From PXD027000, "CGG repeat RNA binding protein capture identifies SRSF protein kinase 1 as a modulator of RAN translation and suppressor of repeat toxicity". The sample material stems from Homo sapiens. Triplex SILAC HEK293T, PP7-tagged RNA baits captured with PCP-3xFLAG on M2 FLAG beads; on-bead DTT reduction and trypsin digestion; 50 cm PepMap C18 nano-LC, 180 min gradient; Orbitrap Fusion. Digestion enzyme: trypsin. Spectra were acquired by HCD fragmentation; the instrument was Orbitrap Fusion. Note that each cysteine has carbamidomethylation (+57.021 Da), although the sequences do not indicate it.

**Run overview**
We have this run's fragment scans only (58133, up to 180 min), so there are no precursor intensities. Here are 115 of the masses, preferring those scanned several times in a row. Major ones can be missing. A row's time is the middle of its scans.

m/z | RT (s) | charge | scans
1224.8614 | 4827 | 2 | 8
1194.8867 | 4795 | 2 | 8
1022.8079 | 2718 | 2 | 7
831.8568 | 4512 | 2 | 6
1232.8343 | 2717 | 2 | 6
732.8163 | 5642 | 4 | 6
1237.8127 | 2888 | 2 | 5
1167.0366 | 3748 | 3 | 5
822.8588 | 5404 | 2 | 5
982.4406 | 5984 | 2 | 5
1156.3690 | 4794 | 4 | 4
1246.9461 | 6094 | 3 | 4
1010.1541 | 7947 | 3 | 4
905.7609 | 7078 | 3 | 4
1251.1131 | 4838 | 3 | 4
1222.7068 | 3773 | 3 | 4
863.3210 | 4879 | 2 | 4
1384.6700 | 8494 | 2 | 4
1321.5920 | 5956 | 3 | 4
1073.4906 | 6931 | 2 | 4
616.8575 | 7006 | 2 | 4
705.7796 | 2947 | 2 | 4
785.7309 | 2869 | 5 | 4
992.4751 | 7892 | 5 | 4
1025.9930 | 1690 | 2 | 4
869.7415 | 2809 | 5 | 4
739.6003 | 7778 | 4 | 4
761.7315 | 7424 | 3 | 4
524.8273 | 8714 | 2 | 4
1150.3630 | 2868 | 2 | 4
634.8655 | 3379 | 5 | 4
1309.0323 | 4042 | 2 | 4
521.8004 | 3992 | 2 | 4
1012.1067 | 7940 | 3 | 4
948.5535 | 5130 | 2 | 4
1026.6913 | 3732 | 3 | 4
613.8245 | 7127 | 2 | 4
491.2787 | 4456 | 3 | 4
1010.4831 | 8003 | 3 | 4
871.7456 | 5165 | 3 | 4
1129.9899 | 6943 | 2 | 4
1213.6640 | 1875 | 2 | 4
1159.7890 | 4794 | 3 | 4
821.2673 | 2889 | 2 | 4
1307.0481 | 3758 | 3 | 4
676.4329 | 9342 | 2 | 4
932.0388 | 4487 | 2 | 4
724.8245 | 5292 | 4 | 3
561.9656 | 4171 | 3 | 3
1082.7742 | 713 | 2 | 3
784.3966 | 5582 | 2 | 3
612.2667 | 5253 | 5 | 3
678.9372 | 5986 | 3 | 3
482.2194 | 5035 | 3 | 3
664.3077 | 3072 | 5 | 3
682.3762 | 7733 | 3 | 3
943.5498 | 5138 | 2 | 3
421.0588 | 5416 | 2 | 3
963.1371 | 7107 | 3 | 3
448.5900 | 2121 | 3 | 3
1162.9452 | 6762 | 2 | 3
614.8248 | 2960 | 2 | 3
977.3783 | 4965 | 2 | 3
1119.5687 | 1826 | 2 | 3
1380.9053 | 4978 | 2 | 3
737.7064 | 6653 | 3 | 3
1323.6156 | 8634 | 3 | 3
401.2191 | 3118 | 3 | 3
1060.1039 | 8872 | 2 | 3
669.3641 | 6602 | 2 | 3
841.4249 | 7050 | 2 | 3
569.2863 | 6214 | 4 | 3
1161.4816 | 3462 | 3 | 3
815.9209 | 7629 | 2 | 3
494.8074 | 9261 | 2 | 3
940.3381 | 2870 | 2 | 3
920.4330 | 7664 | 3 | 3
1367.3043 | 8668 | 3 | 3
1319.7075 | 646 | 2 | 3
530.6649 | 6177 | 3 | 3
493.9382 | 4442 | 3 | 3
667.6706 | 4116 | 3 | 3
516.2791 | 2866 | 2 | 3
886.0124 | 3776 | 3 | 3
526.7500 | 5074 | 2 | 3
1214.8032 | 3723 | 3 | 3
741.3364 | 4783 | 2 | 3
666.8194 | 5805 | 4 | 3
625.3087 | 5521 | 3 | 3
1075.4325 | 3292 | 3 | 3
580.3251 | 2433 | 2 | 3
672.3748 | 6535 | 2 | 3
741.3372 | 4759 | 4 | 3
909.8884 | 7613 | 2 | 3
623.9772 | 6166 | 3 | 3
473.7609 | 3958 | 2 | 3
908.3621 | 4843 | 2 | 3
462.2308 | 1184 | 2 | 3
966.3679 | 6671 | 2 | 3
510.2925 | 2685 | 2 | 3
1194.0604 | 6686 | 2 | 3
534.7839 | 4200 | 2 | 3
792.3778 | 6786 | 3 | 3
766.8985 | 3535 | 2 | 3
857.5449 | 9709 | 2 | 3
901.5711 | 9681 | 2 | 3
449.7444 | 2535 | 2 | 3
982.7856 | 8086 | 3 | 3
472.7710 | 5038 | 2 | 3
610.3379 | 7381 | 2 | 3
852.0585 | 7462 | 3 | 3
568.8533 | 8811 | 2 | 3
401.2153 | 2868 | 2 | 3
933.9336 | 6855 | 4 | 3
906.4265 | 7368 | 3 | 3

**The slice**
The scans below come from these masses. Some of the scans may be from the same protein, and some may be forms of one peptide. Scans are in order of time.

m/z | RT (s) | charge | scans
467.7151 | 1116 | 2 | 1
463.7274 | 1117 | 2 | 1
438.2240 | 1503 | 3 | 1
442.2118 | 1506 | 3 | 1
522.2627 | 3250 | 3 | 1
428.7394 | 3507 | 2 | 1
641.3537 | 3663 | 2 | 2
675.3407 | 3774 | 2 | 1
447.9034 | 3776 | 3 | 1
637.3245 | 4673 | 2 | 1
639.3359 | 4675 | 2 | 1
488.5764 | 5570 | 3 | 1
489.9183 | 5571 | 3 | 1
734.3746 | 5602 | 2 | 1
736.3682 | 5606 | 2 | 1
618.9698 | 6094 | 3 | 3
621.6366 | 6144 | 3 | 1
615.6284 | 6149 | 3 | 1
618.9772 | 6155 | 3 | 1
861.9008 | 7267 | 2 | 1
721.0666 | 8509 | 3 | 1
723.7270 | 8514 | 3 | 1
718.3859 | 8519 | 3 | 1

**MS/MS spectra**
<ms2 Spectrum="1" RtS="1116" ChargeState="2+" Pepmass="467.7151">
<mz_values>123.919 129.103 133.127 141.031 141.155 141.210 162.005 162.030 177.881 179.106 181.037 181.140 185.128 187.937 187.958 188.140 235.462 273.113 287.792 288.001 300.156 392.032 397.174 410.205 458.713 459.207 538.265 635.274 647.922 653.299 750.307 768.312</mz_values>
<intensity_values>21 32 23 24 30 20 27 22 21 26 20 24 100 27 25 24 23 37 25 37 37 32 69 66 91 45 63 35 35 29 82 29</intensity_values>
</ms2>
Shortlist:
1) DR[Label:13C(6)15N(4)]DHTDR[Label:13C(6)15N(4)] | firm
What each peak is: 185.128 y1; 300.156 y2; 538.265 y4; 653.299 y5; 410.205 y6^2; 397.174 b3; 635.274 b5; 750.307 b6; 458.713 parent-H2O^2; 459.207 parent-NH3^2

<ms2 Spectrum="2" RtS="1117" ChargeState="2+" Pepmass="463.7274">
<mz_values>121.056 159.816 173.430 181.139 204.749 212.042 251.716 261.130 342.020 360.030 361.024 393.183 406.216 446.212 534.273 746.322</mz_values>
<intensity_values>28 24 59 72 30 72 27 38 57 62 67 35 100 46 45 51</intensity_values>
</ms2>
Shortlist:
1) DR[Label:13C(6)]DHTDR[Label:13C(6)] | firm
What each peak is: 181.139 y1; 534.273 y4; 406.216 y6^2; 393.183 b3; 746.322 b6; 261.130 b2-NH3

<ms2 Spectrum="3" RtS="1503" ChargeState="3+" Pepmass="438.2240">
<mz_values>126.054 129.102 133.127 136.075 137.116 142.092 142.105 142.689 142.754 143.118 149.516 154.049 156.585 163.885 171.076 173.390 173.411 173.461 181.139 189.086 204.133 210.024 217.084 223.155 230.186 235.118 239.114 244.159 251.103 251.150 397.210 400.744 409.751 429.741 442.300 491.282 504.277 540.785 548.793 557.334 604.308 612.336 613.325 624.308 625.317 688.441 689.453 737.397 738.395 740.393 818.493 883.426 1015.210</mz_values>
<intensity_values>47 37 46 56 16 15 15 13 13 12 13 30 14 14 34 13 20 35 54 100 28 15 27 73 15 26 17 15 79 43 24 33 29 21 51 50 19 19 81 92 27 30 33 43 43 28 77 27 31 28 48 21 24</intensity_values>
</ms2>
Shortlist:
1) SEDYEK[Label:2H(4)]DK[Label:2H(4)]ER[Label:13C(6)] | firm
What each peak is: 181.139 y1; 442.300 y3; 557.334 y4; 689.453 y5; 818.493 y6; 409.751 y6^2; 491.282 y7^2; 548.793 y8^2; 613.325 y9^2; 217.084 b2; 400.744 y6-H2O^2; 604.308 y9-H2O^2; 189.086 a2; 136.075 Imm-Y

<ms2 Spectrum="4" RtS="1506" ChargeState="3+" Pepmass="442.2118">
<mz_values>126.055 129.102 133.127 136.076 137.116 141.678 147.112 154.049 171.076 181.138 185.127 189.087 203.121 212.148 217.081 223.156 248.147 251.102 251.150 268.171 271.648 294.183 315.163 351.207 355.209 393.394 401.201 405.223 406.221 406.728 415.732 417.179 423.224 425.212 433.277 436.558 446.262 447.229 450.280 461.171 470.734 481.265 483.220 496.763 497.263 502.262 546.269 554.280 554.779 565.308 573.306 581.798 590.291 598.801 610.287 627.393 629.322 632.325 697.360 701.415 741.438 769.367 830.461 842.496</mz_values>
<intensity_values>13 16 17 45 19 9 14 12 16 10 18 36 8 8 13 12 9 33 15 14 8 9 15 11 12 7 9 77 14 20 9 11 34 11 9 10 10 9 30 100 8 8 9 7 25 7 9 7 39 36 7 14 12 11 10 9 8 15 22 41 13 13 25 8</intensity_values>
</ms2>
Compared with scan 3, the neutral mass is about 11.96 Da heavier. Shared peaks include that scan's b2. Moved by the same mass, divided by the ion's charge: that scan's y5 to 701.415, y6 to 830.461, y6^2 to 415.732, y7^2 to 497.263, y8^2 to 554.779.
Shortlist:
1) SEDYEK[Label:13C(6)15N(2)]DK[Label:13C(6)15N(2)]ER[Label:13C(6)15N(4)] | firm
What each peak is: 185.127 y1; 450.280 y3; 565.308 y4; 701.415 y5; 351.207 y5^2; 830.461 y6; 415.732 y6^2; 497.263 y7^2; 554.779 y8^2; 217.081 b2; 406.728 y6-H2O^2; 546.269 y8-NH3^2; 610.287 y9-H2O^2; 189.087 a2; 136.076 Imm-Y

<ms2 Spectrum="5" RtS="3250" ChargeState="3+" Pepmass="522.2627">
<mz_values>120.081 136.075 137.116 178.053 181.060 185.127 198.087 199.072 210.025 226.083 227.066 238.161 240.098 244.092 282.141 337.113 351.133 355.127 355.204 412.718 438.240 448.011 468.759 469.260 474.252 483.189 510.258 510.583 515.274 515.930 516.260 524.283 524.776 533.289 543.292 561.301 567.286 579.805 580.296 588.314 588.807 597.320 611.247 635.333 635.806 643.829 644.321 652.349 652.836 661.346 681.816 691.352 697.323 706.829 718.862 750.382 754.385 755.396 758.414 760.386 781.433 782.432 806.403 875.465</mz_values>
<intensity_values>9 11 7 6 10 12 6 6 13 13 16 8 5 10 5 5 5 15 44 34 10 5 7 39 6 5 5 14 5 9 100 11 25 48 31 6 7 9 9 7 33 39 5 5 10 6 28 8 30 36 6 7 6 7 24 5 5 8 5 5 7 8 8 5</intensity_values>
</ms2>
Shortlist:
1) QDQQQLDR[Label:13C(6)15N(4)]PFNR[Label:13C(6)15N(4)] | firm
What each peak is: 185.127 y1; 543.292 y4; 355.204 y5^2; 412.718 y6^2; 469.260 y7^2; 533.289 y8^2; 597.320 y9^2; 661.346 y10^2; 718.862 y11^2; 244.092 b2; 282.141 y2-NH3; 524.283 y8-H2O^2; 524.776 y8-NH3^2; 588.314 y9-H2O^2; 588.807 y9-NH3^2; 652.349 y10-H2O^2; 652.836 y10-NH3^2; 226.083 b2-H2O; 227.066 b2-NH3; 355.127 b3-NH3; 483.189 b4-NH3; 611.247 b5-NH3; 516.260 parent-H2O^3; 120.081 Imm-F

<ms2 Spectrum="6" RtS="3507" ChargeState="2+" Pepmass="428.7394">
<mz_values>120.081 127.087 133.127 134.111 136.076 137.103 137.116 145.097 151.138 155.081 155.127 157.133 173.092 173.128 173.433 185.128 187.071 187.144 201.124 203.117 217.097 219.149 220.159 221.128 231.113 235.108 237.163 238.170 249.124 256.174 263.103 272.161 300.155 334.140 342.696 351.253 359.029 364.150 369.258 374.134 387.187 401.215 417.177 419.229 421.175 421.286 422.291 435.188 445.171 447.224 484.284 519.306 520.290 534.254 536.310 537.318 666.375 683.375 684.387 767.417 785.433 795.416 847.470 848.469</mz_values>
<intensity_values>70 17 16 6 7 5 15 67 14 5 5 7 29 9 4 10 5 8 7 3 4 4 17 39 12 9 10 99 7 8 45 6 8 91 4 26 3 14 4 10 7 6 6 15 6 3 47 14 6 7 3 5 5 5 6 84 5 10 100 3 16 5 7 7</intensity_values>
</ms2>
Shortlist:
1) ATFDAISK[Label:2H(4)] | firm
What each peak is: 151.138 y1; 238.170 y2; 351.253 y3; 422.291 y4; 537.318 y5; 684.387 y6; 342.696 y6^2; 785.433 y7; 173.092 b2; 435.188 b4; 133.127 y1-H2O; 134.111 y1-NH3; 220.159 y2-H2O; 519.306 y5-H2O; 520.290 y5-NH3; 666.375 y6-H2O; 767.417 y7-H2O; 155.081 b2-H2O; 417.177 b4-H2O; 145.097 a2; 157.133 int AI-CO; 173.128 int IS-CO; 185.128 int AI; 187.071 int DA; 201.124 int IS; 221.128 int TF-CO; 231.113 int TF-H2O; 235.108 int FD-CO; 249.124 int TF; 263.103 int FD; 272.161 int AIS; 300.155 int DAI; 334.140 int FDA; 364.150 int TFD; 387.187 int DAIS; 447.224 int FDAI; 120.081 Imm-F

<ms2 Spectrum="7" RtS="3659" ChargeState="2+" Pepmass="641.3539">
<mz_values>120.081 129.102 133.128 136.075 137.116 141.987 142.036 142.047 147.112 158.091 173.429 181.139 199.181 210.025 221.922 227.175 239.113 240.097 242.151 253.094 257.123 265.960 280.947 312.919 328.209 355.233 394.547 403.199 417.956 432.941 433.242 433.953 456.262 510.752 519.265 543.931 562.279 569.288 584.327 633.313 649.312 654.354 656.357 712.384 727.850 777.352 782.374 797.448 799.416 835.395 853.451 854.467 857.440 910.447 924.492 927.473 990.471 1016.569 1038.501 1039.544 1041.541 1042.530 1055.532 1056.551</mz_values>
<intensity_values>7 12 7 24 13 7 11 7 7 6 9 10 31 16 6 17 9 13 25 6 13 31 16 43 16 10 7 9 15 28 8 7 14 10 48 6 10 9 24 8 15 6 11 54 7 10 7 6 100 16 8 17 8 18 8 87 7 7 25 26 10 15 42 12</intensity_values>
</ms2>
Shortlist:
1) LLQQSGAQQFR[Label:13C(6)] | firm
What each peak is: 181.139 y1; 328.209 y2; 456.262 y3; 584.327 y4; 712.384 y6; 799.416 y7; 927.473 y8; 1055.532 y9; 227.175 b2; 355.233 b3; 910.447 y8-NH3; 1038.501 y9-NH3; 519.265 y9-H2O^2; 199.181 a2; 242.151 int LQ; 257.123 int QQ; 120.081 Imm-F

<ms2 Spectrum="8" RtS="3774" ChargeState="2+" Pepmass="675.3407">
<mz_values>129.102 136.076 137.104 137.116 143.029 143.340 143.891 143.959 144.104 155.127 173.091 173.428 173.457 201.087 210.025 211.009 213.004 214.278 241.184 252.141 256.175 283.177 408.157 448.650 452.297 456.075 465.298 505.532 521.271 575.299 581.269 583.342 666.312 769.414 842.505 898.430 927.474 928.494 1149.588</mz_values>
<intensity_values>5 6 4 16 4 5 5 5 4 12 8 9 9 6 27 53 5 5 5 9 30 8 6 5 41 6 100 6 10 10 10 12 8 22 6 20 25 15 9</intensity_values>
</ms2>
Shortlist:
1) AEDK[Label:13C(6)15N(2)]EWMPVTK[Label:13C(6)15N(2)] | firm
What each peak is: 155.127 y1; 256.175 y2; 452.297 y4; 583.342 y5; 769.414 y6; 1149.588 y9; 575.299 y9^2; 201.087 b2; 581.269 b5; 137.116 y1-H2O; 173.091 a2

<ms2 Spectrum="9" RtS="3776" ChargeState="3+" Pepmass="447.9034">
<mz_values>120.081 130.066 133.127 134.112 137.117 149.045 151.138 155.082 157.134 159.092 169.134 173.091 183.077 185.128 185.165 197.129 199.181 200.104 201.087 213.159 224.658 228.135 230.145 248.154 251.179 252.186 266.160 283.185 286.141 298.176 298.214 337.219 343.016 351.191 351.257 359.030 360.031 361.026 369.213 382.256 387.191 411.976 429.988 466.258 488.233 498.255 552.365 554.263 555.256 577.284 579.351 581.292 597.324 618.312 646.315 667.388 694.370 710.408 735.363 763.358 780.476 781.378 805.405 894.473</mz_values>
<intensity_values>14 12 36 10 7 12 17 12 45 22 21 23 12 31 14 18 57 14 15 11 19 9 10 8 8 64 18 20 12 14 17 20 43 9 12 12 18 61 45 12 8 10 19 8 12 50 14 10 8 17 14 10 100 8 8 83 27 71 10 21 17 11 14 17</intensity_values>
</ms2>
Shortlist:
1) AEDK[Label:2H(4)]EWMPVTK[Label:2H(4)] | firm
What each peak is: 151.138 y1; 252.186 y2; 351.257 y3; 224.658 y4^2; 579.351 y5; 894.473 y7; 201.087 b2; 577.284 b5; 763.358 b6; 133.127 y1-H2O; 134.112 y1-NH3; 183.077 b2-H2O; 173.091 a2; 735.363 a6; 159.092 Imm-W

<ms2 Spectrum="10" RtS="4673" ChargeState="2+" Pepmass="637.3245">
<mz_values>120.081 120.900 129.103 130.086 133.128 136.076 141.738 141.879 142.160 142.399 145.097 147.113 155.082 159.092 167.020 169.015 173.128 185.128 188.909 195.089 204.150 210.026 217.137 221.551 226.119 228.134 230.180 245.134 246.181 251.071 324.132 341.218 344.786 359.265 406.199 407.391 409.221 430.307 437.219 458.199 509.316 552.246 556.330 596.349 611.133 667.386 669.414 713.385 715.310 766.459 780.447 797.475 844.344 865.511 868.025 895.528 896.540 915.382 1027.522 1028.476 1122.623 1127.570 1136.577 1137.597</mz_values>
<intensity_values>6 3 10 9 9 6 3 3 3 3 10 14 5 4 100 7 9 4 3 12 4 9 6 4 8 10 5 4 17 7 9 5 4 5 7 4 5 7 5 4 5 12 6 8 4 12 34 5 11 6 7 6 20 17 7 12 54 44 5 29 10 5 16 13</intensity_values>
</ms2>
Shortlist:
1) HGEIDYEAIVK | firm
What each peak is: 147.113 y1; 246.181 y2; 359.265 y3; 430.307 y4; 1136.577 y10; 195.089 b2; 324.132 b3; 437.219 b4; 552.246 b5; 715.310 b6; 844.344 b7; 915.382 b8; 458.199 b8^2; 1028.476 b9; 129.103 y1-H2O; 130.086 y1-NH3; 409.221 a4; 136.076 Imm-Y

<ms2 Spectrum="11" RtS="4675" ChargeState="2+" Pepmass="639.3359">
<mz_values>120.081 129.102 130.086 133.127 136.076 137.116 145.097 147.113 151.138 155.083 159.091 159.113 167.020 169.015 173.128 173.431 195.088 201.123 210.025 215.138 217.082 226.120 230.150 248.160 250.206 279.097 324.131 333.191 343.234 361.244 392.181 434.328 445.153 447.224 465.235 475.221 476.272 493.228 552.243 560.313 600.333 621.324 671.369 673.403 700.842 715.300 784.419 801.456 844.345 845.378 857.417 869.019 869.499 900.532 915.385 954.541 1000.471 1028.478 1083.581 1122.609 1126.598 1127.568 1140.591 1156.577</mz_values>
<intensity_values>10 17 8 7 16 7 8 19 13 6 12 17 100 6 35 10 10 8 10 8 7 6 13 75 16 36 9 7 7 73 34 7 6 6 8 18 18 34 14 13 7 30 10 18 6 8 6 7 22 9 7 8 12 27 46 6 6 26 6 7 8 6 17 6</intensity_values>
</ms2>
Against scan 10, this peptide measures about 4.02 Da heavier. Shared peaks include that scan's b2, b3, b5, b6, b7, b8 and b9. Shifted by that mass: scan 10's y1 to 151.138, y2 to 250.206, y4 to 434.328, y10 to 1140.591.
Shortlist:
1) HGEIDYEAIVK[Label:2H(4)] | firm
What each peak is: 151.138 y1; 250.206 y2; 434.328 y4; 954.541 y8; 1083.581 y9; 1140.591 y10; 195.088 b2; 324.131 b3; 552.243 b5; 715.300 b6; 844.345 b7; 915.385 b8; 1028.478 b9; 133.127 y1-H2O; 1122.609 y10-H2O; 1000.471 a9; 392.181 int IDY; 136.076 Imm-Y

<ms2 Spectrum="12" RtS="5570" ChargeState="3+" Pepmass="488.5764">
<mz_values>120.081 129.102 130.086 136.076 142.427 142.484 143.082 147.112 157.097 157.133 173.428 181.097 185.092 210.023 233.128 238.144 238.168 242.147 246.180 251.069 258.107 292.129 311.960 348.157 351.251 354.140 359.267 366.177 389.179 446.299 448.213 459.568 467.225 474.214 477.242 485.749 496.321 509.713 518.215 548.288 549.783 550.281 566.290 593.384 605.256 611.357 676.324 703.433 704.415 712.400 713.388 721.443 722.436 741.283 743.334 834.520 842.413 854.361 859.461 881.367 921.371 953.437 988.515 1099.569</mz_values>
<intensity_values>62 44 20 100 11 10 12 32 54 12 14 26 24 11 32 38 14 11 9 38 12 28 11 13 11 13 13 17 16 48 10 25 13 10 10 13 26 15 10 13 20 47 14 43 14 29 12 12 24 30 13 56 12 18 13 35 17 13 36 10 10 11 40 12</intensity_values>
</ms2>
Shortlist:
1) SPYQEFTDHLVK | firm
What each peak is: 147.112 y1; 246.180 y2; 359.267 y3; 496.321 y4; 611.357 y5; 712.400 y6; 859.461 y7; 988.515 y8; 459.568 y11^3; 185.092 b2; 348.157 b3; 605.256 b5; 129.102 y1-H2O; 130.086 y1-NH3; 485.749 y8-H2O^2; 549.783 y9-H2O^2; 550.281 y9-NH3^2; 157.097 a2; 258.107 int QE; 292.129 int YQ; 354.140 int TDH; 366.177 int DHL; 389.179 int PYQ; 467.225 int TDHL; 120.081 Imm-F; 136.076 Imm-Y

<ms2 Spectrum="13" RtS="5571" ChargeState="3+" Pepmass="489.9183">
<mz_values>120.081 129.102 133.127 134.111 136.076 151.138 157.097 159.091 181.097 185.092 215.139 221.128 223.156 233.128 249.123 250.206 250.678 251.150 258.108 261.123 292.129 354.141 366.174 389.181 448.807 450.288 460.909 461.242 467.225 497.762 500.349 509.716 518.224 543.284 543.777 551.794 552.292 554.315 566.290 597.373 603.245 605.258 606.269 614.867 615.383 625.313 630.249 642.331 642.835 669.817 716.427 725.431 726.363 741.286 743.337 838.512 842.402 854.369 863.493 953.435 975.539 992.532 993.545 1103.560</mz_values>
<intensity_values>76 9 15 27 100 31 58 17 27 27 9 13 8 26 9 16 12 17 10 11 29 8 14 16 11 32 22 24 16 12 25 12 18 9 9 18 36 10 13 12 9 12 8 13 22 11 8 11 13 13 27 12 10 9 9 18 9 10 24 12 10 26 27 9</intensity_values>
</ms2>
Compared with scan 12, the neutral mass is about 4.03 Da heavier. Recurring here: scan 12's b2 and b5. Moved by the same mass: scan 12's y1 to 151.138, y2 to 250.206, y4 to 500.349, y6 to 716.427, y7 to 863.493.
Shortlist:
1) SPYQEFTDHLVK[Label:2H(4)] | firm
What each peak is: 151.138 y1; 250.206 y2; 500.349 y4; 250.678 y4^2; 716.427 y6; 863.493 y7; 992.532 y8; 642.331 y10^2; 460.909 y11^3; 185.092 b2; 605.258 b5; 133.127 y1-H2O; 134.111 y1-NH3; 1103.560 y9-NH3; 551.794 y9-H2O^2; 552.292 y9-NH3^2; 157.097 a2; 221.128 int FT-CO; 223.156 int HL-CO; 233.128 int PY-CO; 249.123 int FT; 251.150 int HL; 258.108 int QE; 261.123 int PY; 292.129 int YQ; 354.141 int TDH; 366.174 int DHL; 389.181 int PYQ; 467.225 int TDHL; 518.224 int PYQE; 120.081 Imm-F; 136.076 Imm-Y; 461.242 y11^3 M+1; 642.835 y10^2 M+1

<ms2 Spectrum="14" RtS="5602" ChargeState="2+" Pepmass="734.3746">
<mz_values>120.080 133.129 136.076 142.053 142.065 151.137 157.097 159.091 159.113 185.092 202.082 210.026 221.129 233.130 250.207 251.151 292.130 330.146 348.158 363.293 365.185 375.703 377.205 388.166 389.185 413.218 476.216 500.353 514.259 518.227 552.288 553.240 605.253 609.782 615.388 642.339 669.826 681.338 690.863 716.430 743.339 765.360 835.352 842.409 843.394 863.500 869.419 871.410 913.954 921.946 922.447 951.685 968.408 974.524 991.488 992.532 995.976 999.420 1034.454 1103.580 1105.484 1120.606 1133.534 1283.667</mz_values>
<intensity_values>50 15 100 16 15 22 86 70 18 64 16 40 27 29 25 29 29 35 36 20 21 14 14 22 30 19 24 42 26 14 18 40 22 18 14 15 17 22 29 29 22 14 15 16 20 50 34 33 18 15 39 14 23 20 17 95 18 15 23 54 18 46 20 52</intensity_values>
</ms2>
The same neutral mass as scan 13, at another charge. Shared peaks include that scan's b5, y1, y2, y4, y6, y7, y8 and y10^2.
Shortlist:
1) SPYQEFTDHLVK[Label:2H(4)] | firm
What each peak is: 151.137 y1; 250.207 y2; 363.293 y3; 500.353 y4; 615.388 y5; 716.430 y6; 863.500 y7; 992.532 y8; 1120.606 y9; 1283.667 y10; 642.339 y10^2; 690.863 y11^2; 185.092 b2; 348.158 b3; 476.216 b4; 605.253 b5; 968.408 b8; 1105.484 b9; 553.240 b9^2; 609.782 b10^2; 133.129 y1-H2O; 974.524 y8-H2O; 1103.580 y9-NH3; 552.288 y9-NH3^2; 330.146 b3-H2O; 835.352 b7-H2O; 157.097 a2; 251.151 int HL; 292.130 int YQ; 389.185 int PYQ; 518.227 int PYQE; 120.080 Imm-F; 136.076 Imm-Y

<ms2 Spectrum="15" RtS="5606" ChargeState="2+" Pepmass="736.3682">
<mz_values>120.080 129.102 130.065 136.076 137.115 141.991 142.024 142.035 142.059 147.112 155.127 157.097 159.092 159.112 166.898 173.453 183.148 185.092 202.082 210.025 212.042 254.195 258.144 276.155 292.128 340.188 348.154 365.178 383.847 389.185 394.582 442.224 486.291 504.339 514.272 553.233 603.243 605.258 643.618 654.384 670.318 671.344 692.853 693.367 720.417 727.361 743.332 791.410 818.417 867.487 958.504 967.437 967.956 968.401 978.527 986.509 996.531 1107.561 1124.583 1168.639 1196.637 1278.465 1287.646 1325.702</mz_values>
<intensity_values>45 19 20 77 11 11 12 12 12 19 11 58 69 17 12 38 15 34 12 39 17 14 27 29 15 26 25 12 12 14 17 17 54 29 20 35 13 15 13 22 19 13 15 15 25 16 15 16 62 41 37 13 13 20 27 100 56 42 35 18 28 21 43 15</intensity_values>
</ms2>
Relative to scan 12, the neutral mass is about 8.01 Da heavier. The peaks in common include scan 12's b2, b3 and b5. Moved by the same mass: scan 12's y1 to 155.127, y2 to 254.195, y4 to 504.339, y6 to 720.417, y7 to 867.487.
Shortlist:
1) SPYQEFTDHLVK[Label:13C(6)15N(2)] | firm
What each peak is: 155.127 y1; 254.195 y2; 504.339 y4; 720.417 y6; 867.487 y7; 996.531 y8; 1124.583 y9; 1287.646 y10; 692.853 y11^2; 185.092 b2; 348.154 b3; 605.258 b5; 968.401 b8; 553.233 b9^2; 137.115 y1-H2O; 1107.561 y9-NH3; 157.097 a2; 727.361 parent-H2O^2; 389.185 int PYQ; 120.080 Imm-F; 136.076 Imm-Y

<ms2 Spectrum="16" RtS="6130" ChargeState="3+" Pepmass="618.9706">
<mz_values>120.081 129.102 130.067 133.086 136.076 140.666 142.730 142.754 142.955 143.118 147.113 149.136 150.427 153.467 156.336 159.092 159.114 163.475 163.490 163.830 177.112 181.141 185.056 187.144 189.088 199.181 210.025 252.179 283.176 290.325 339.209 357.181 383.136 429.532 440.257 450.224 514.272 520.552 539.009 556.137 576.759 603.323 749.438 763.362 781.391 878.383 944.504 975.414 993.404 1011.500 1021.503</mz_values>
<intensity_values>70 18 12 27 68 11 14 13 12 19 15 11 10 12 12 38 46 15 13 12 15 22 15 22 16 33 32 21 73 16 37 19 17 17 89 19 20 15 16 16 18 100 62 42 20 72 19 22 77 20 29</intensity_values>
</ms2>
Shortlist:
1) K[Label:2H(4)]LLMMAGIDDCYTSAR[Label:13C(6)] | good
What each peak is: 181.141 y1; 252.179 y2; 339.209 y3; 440.257 y4; 603.323 y5; 763.362 y6; 878.383 y7; 993.404 y8; 749.438 b7; 975.414 y8-H2O; 189.088 int TS; 357.181 int AGID; 136.076 Imm-Y

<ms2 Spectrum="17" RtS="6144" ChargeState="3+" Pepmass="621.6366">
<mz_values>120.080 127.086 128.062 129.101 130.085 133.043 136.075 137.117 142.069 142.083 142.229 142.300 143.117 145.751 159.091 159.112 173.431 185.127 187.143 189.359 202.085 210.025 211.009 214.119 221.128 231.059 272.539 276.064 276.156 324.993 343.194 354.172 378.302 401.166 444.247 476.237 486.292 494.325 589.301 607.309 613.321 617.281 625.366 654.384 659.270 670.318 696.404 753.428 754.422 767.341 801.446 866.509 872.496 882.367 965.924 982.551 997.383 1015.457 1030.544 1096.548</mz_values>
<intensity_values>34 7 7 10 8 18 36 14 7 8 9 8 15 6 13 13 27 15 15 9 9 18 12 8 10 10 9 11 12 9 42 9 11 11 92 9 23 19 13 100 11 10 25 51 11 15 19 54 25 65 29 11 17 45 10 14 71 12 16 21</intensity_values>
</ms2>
Shortlist:
1) K[Label:13C(6)15N(2)]LLMMAGIDDCYTSAR[Label:13C(6)15N(4)] | firm
What each peak is: 185.127 y1; 343.194 y3; 444.247 y4; 607.309 y5; 767.341 y6; 882.367 y7; 997.383 y8; 494.325 b4; 625.366 b5; 696.404 b6; 753.428 b7; 866.509 b8; 1096.548 b10; 589.301 y5-H2O; 231.059 int DD; 276.064 int DC; 401.166 int GIDD; 133.043 Imm-C(cam); 136.075 Imm-Y

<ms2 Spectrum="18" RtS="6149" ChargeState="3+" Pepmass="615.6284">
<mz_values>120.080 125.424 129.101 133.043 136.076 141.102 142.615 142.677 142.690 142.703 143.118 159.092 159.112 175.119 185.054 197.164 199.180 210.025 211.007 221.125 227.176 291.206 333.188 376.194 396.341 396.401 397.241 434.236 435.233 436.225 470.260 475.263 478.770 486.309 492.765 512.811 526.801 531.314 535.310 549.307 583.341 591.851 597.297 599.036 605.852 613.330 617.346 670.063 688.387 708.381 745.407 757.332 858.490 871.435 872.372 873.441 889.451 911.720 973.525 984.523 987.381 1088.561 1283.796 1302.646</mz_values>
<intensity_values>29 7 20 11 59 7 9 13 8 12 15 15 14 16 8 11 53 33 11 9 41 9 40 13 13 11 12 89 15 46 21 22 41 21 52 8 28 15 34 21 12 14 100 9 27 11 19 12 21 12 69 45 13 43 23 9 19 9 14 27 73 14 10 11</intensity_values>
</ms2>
Shortlist:
1) KLLMMAGIDDCYTSAR | firm
What each peak is: 175.119 y1; 333.188 y3; 434.236 y4; 597.297 y5; 757.332 y6; 987.381 y8; 486.309 b4; 617.346 b5; 688.387 b6; 745.407 b7; 858.490 b8; 973.525 b9; 1088.561 b10; 199.180 int LL-CO; 227.176 int LL; 133.043 Imm-C(cam); 136.076 Imm-Y

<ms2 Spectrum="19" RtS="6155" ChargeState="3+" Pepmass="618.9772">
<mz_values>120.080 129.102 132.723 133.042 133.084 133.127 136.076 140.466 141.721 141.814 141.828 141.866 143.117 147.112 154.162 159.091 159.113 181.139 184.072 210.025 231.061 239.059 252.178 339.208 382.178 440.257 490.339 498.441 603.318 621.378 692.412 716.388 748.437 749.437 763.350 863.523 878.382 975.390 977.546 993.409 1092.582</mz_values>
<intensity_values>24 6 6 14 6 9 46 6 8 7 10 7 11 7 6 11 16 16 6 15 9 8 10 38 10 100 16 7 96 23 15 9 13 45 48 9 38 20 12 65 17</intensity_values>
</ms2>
The same precursor as scan 16 and at about the same time. Recurring here: that scan's y1, y2, y3, y4, y5, y6, y7 and y8.
Shortlist:
1) K[Label:2H(4)]LLMMAGIDDCYTSAR[Label:13C(6)] | firm
What each peak is: 181.139 y1; 252.178 y2; 339.208 y3; 440.257 y4; 603.318 y5; 763.350 y6; 382.178 y6^2; 878.382 y7; 993.409 y8; 490.339 b4; 621.378 b5; 692.412 b6; 749.437 b7; 977.546 b9; 1092.582 b10; 975.390 y8-H2O; 231.061 int DD; 133.042 Imm-C(cam); 136.076 Imm-Y

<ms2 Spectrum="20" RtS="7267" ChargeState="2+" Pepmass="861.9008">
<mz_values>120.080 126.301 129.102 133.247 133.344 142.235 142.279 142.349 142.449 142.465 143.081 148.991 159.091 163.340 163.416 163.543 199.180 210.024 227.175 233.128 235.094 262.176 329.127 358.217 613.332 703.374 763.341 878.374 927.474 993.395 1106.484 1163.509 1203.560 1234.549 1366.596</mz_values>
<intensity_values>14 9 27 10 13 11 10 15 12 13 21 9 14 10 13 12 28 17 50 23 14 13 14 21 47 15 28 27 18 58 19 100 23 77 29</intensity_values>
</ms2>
Compared with scan 19, this peptide measures about 132.12 Da lighter. Recurring here: scan 19's y6, y7 and y8. Moved by the same mass: that scan's b4 to 358.217 (b3 here).
Shortlist:
1) LLMMAGIDDCYTSAR[Label:13C(6)] | firm
What each peak is: 763.341 y6; 878.374 y7; 993.395 y8; 1106.484 y9; 1163.509 y10; 1234.549 y11; 227.175 b2; 358.217 b3; 1366.596 b12-H2O; 199.180 a2

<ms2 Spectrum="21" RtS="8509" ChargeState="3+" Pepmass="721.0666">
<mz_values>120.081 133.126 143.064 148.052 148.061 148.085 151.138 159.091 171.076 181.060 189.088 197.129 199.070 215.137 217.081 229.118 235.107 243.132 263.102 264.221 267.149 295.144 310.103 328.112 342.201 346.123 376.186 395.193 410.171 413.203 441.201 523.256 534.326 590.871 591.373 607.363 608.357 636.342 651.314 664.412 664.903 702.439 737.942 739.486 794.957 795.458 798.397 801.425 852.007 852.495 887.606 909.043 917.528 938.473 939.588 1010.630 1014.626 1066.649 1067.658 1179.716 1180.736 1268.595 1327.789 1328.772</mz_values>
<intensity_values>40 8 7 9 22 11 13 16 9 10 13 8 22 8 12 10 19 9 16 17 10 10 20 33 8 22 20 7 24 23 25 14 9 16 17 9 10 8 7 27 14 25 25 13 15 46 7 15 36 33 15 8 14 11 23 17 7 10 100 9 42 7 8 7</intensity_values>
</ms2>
Shortlist:
1) ESEIIDFFLGASLK[Label:2H(4)]DEVLK[Label:2H(4)] | firm
What each peak is: 151.138 y1; 264.221 y2; 607.363 y5; 739.486 y6; 939.588 y8; 1010.630 y9; 1067.658 y10; 534.326 y10^2; 1180.736 y11; 590.871 y11^2; 1327.789 y12; 664.412 y12^2; 737.942 y13^2; 795.458 y14^2; 852.007 y15^2; 217.081 b2; 346.123 b3; 133.126 y1-H2O; 199.070 b2-H2O; 328.112 b3-H2O; 441.201 b4-H2O; 189.088 a2; 215.137 int EI-CO; 229.118 int ID; 235.107 int DF-CO; 243.132 int EI; 263.102 int DF; 267.149 int FF-CO; 295.144 int FF; 342.201 int IID; 376.186 int IDF; 410.171 int DFF; 523.256 int IDFF; 120.081 Imm-F; 591.373 y11^2 M+1

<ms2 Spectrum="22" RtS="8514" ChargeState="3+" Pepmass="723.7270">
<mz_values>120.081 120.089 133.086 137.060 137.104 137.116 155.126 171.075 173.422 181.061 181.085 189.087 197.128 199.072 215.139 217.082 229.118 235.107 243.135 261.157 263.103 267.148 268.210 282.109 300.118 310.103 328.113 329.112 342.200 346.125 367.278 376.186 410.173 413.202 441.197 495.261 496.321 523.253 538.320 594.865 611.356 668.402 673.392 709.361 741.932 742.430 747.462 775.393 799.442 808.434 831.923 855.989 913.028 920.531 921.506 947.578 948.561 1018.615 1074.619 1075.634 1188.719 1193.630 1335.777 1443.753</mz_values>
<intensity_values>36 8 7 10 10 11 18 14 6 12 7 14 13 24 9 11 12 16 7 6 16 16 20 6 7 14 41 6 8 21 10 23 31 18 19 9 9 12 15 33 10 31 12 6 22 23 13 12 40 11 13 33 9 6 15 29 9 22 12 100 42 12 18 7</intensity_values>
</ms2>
Compared with scan 21, this peptide measures about 7.98 Da heavier. Shared peaks include scan 21's b2 and b3. Moved by the same mass, divided by the ion's charge: scan 21's y6 to 747.462, y8 to 947.578, y9 to 1018.615, y10 to 1075.634, y10^2 to 538.320.
Shortlist:
1) ESEIIDFFLGASLK[Label:13C(6)15N(2)]DEVLK[Label:13C(6)15N(2)] | firm
What each peak is: 155.126 y1; 268.210 y2; 367.278 y3; 496.321 y4; 611.356 y5; 747.462 y6; 947.578 y8; 1018.615 y9; 1075.634 y10; 538.320 y10^2; 1188.719 y11; 594.865 y11^2; 1335.777 y12; 668.402 y12^2; 741.932 y13^2; 799.442 y14^2; 855.989 y15^2; 217.082 b2; 346.125 b3; 137.116 y1-H2O; 199.072 b2-H2O; 328.113 b3-H2O; 441.197 b4-H2O; 189.087 a2; 215.139 int EI-CO; 229.118 int ID; 235.107 int DF-CO; 243.135 int EI; 263.103 int DF; 342.200 int IID; 376.186 int IDF; 410.173 int DFF; 523.253 int IDFF; 120.081 Imm-F; 742.430 y13^2 M+1

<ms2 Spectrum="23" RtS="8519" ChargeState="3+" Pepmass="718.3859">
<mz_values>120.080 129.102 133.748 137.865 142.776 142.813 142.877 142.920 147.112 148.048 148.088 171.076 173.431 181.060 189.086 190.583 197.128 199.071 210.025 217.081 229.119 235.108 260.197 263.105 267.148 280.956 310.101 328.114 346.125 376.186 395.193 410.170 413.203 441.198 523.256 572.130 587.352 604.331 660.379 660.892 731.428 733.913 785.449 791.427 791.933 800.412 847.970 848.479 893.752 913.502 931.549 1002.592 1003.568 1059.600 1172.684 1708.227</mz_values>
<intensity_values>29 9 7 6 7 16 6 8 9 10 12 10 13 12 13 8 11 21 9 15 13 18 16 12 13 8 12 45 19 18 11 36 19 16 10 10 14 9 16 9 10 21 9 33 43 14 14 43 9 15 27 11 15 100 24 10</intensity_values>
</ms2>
Compared with scan 21, this peptide measures about 8.04 Da lighter. Recurring here: that scan's b2 and b3. Shifted by that mass, divided by the ion's charge: scan 21's y6 to 731.428, y8 to 931.549, y10 to 1059.600, y11 to 1172.684, y12^2 to 660.379.
Shortlist:
1) ESEIIDFFLGASLKDEVLK | firm
What each peak is: 147.112 y1; 260.197 y2; 731.428 y6; 931.549 y8; 1059.600 y10; 1172.684 y11; 660.379 y12^2; 733.913 y13^2; 791.427 y14^2; 847.970 y15^2; 217.081 b2; 346.125 b3; 129.102 y1-H2O; 199.071 b2-H2O; 328.114 b3-H2O; 441.198 b4-H2O; 189.086 a2; 229.119 int ID; 376.186 int IDF; 410.170 int DFF; 523.256 int IDFF; 120.080 Imm-F; 791.933 y14^2 M+1

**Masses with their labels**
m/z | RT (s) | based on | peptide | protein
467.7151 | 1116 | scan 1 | DR[Label:13C(6)15N(4)]DHTDR[Label:13C(6)15N(4)] | PHF3
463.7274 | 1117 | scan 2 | DR[Label:13C(6)]DHTDR[Label:13C(6)] | PHF3
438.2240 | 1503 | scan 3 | SEDYEK[Label:2H(4)]DK[Label:2H(4)]ER[Label:13C(6)] | PHF3
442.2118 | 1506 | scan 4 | SEDYEK[Label:13C(6)15N(2)]DK[Label:13C(6)15N(2)]ER[Label:13C(6)15N(4)] | PHF3
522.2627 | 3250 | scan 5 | QDQQQLDR[Label:13C(6)15N(4)]PFNR[Label:13C(6)15N(4)] | PHF3
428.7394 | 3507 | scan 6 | ATFDAISK[Label:2H(4)] | RPS2
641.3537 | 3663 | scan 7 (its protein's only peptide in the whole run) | LLQQSGAQQFR[Label:13C(6)] | FYTTD1 (rests on one peptide)
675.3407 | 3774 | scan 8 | AEDK[Label:13C(6)15N(2)]EWMPVTK[Label:13C(6)15N(2)] | RPS2
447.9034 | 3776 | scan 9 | AEDK[Label:2H(4)]EWMPVTK[Label:2H(4)] | RPS2
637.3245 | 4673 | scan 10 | HGEIDYEAIVK | PSMC6
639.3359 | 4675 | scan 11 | HGEIDYEAIVK[Label:2H(4)] | PSMC6
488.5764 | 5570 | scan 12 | SPYQEFTDHLVK | RPS2
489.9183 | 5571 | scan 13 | SPYQEFTDHLVK[Label:2H(4)] | RPS2
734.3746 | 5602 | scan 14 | SPYQEFTDHLVK[Label:2H(4)] | RPS2
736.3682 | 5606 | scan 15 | SPYQEFTDHLVK[Label:13C(6)15N(2)] | RPS2
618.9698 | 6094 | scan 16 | K[Label:2H(4)]LLMMAGIDDCYTSAR[Label:13C(6)] | RPS2
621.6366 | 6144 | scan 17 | K[Label:13C(6)15N(2)]LLMMAGIDDCYTSAR[Label:13C(6)15N(4)] | RPS2
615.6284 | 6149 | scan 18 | KLLMMAGIDDCYTSAR | RPS2
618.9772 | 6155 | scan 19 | K[Label:2H(4)]LLMMAGIDDCYTSAR[Label:13C(6)] | RPS2
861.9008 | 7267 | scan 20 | LLMMAGIDDCYTSAR[Label:13C(6)] | RPS2
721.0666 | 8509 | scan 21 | ESEIIDFFLGASLK[Label:2H(4)]DEVLK[Label:2H(4)] | RPS2
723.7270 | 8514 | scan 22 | ESEIIDFFLGASLK[Label:13C(6)15N(2)]DEVLK[Label:13C(6)15N(2)] | RPS2
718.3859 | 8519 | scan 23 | ESEIIDFFLGASLKDEVLK | RPS2

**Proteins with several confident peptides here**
- Scans 1, 2, 3, 4 and 5: 3 peptides of PHD finger protein 3 (PHF3, Q92576). These scans cover residues 1904-1915, 2001-2010 and 2028-2034 of its 2039 residues.
- Scans 6, 8, 9, 12, 13, 14, 15, 16, 17, 18, 19, 20, 21, 22 and 23: 6 peptides of Small ribosomal subunit protein uS5 (RPS2, P15880). These scans cover residues 55-65, 90-108, 212-227, 239-246 and 264-275 of its 293 residues.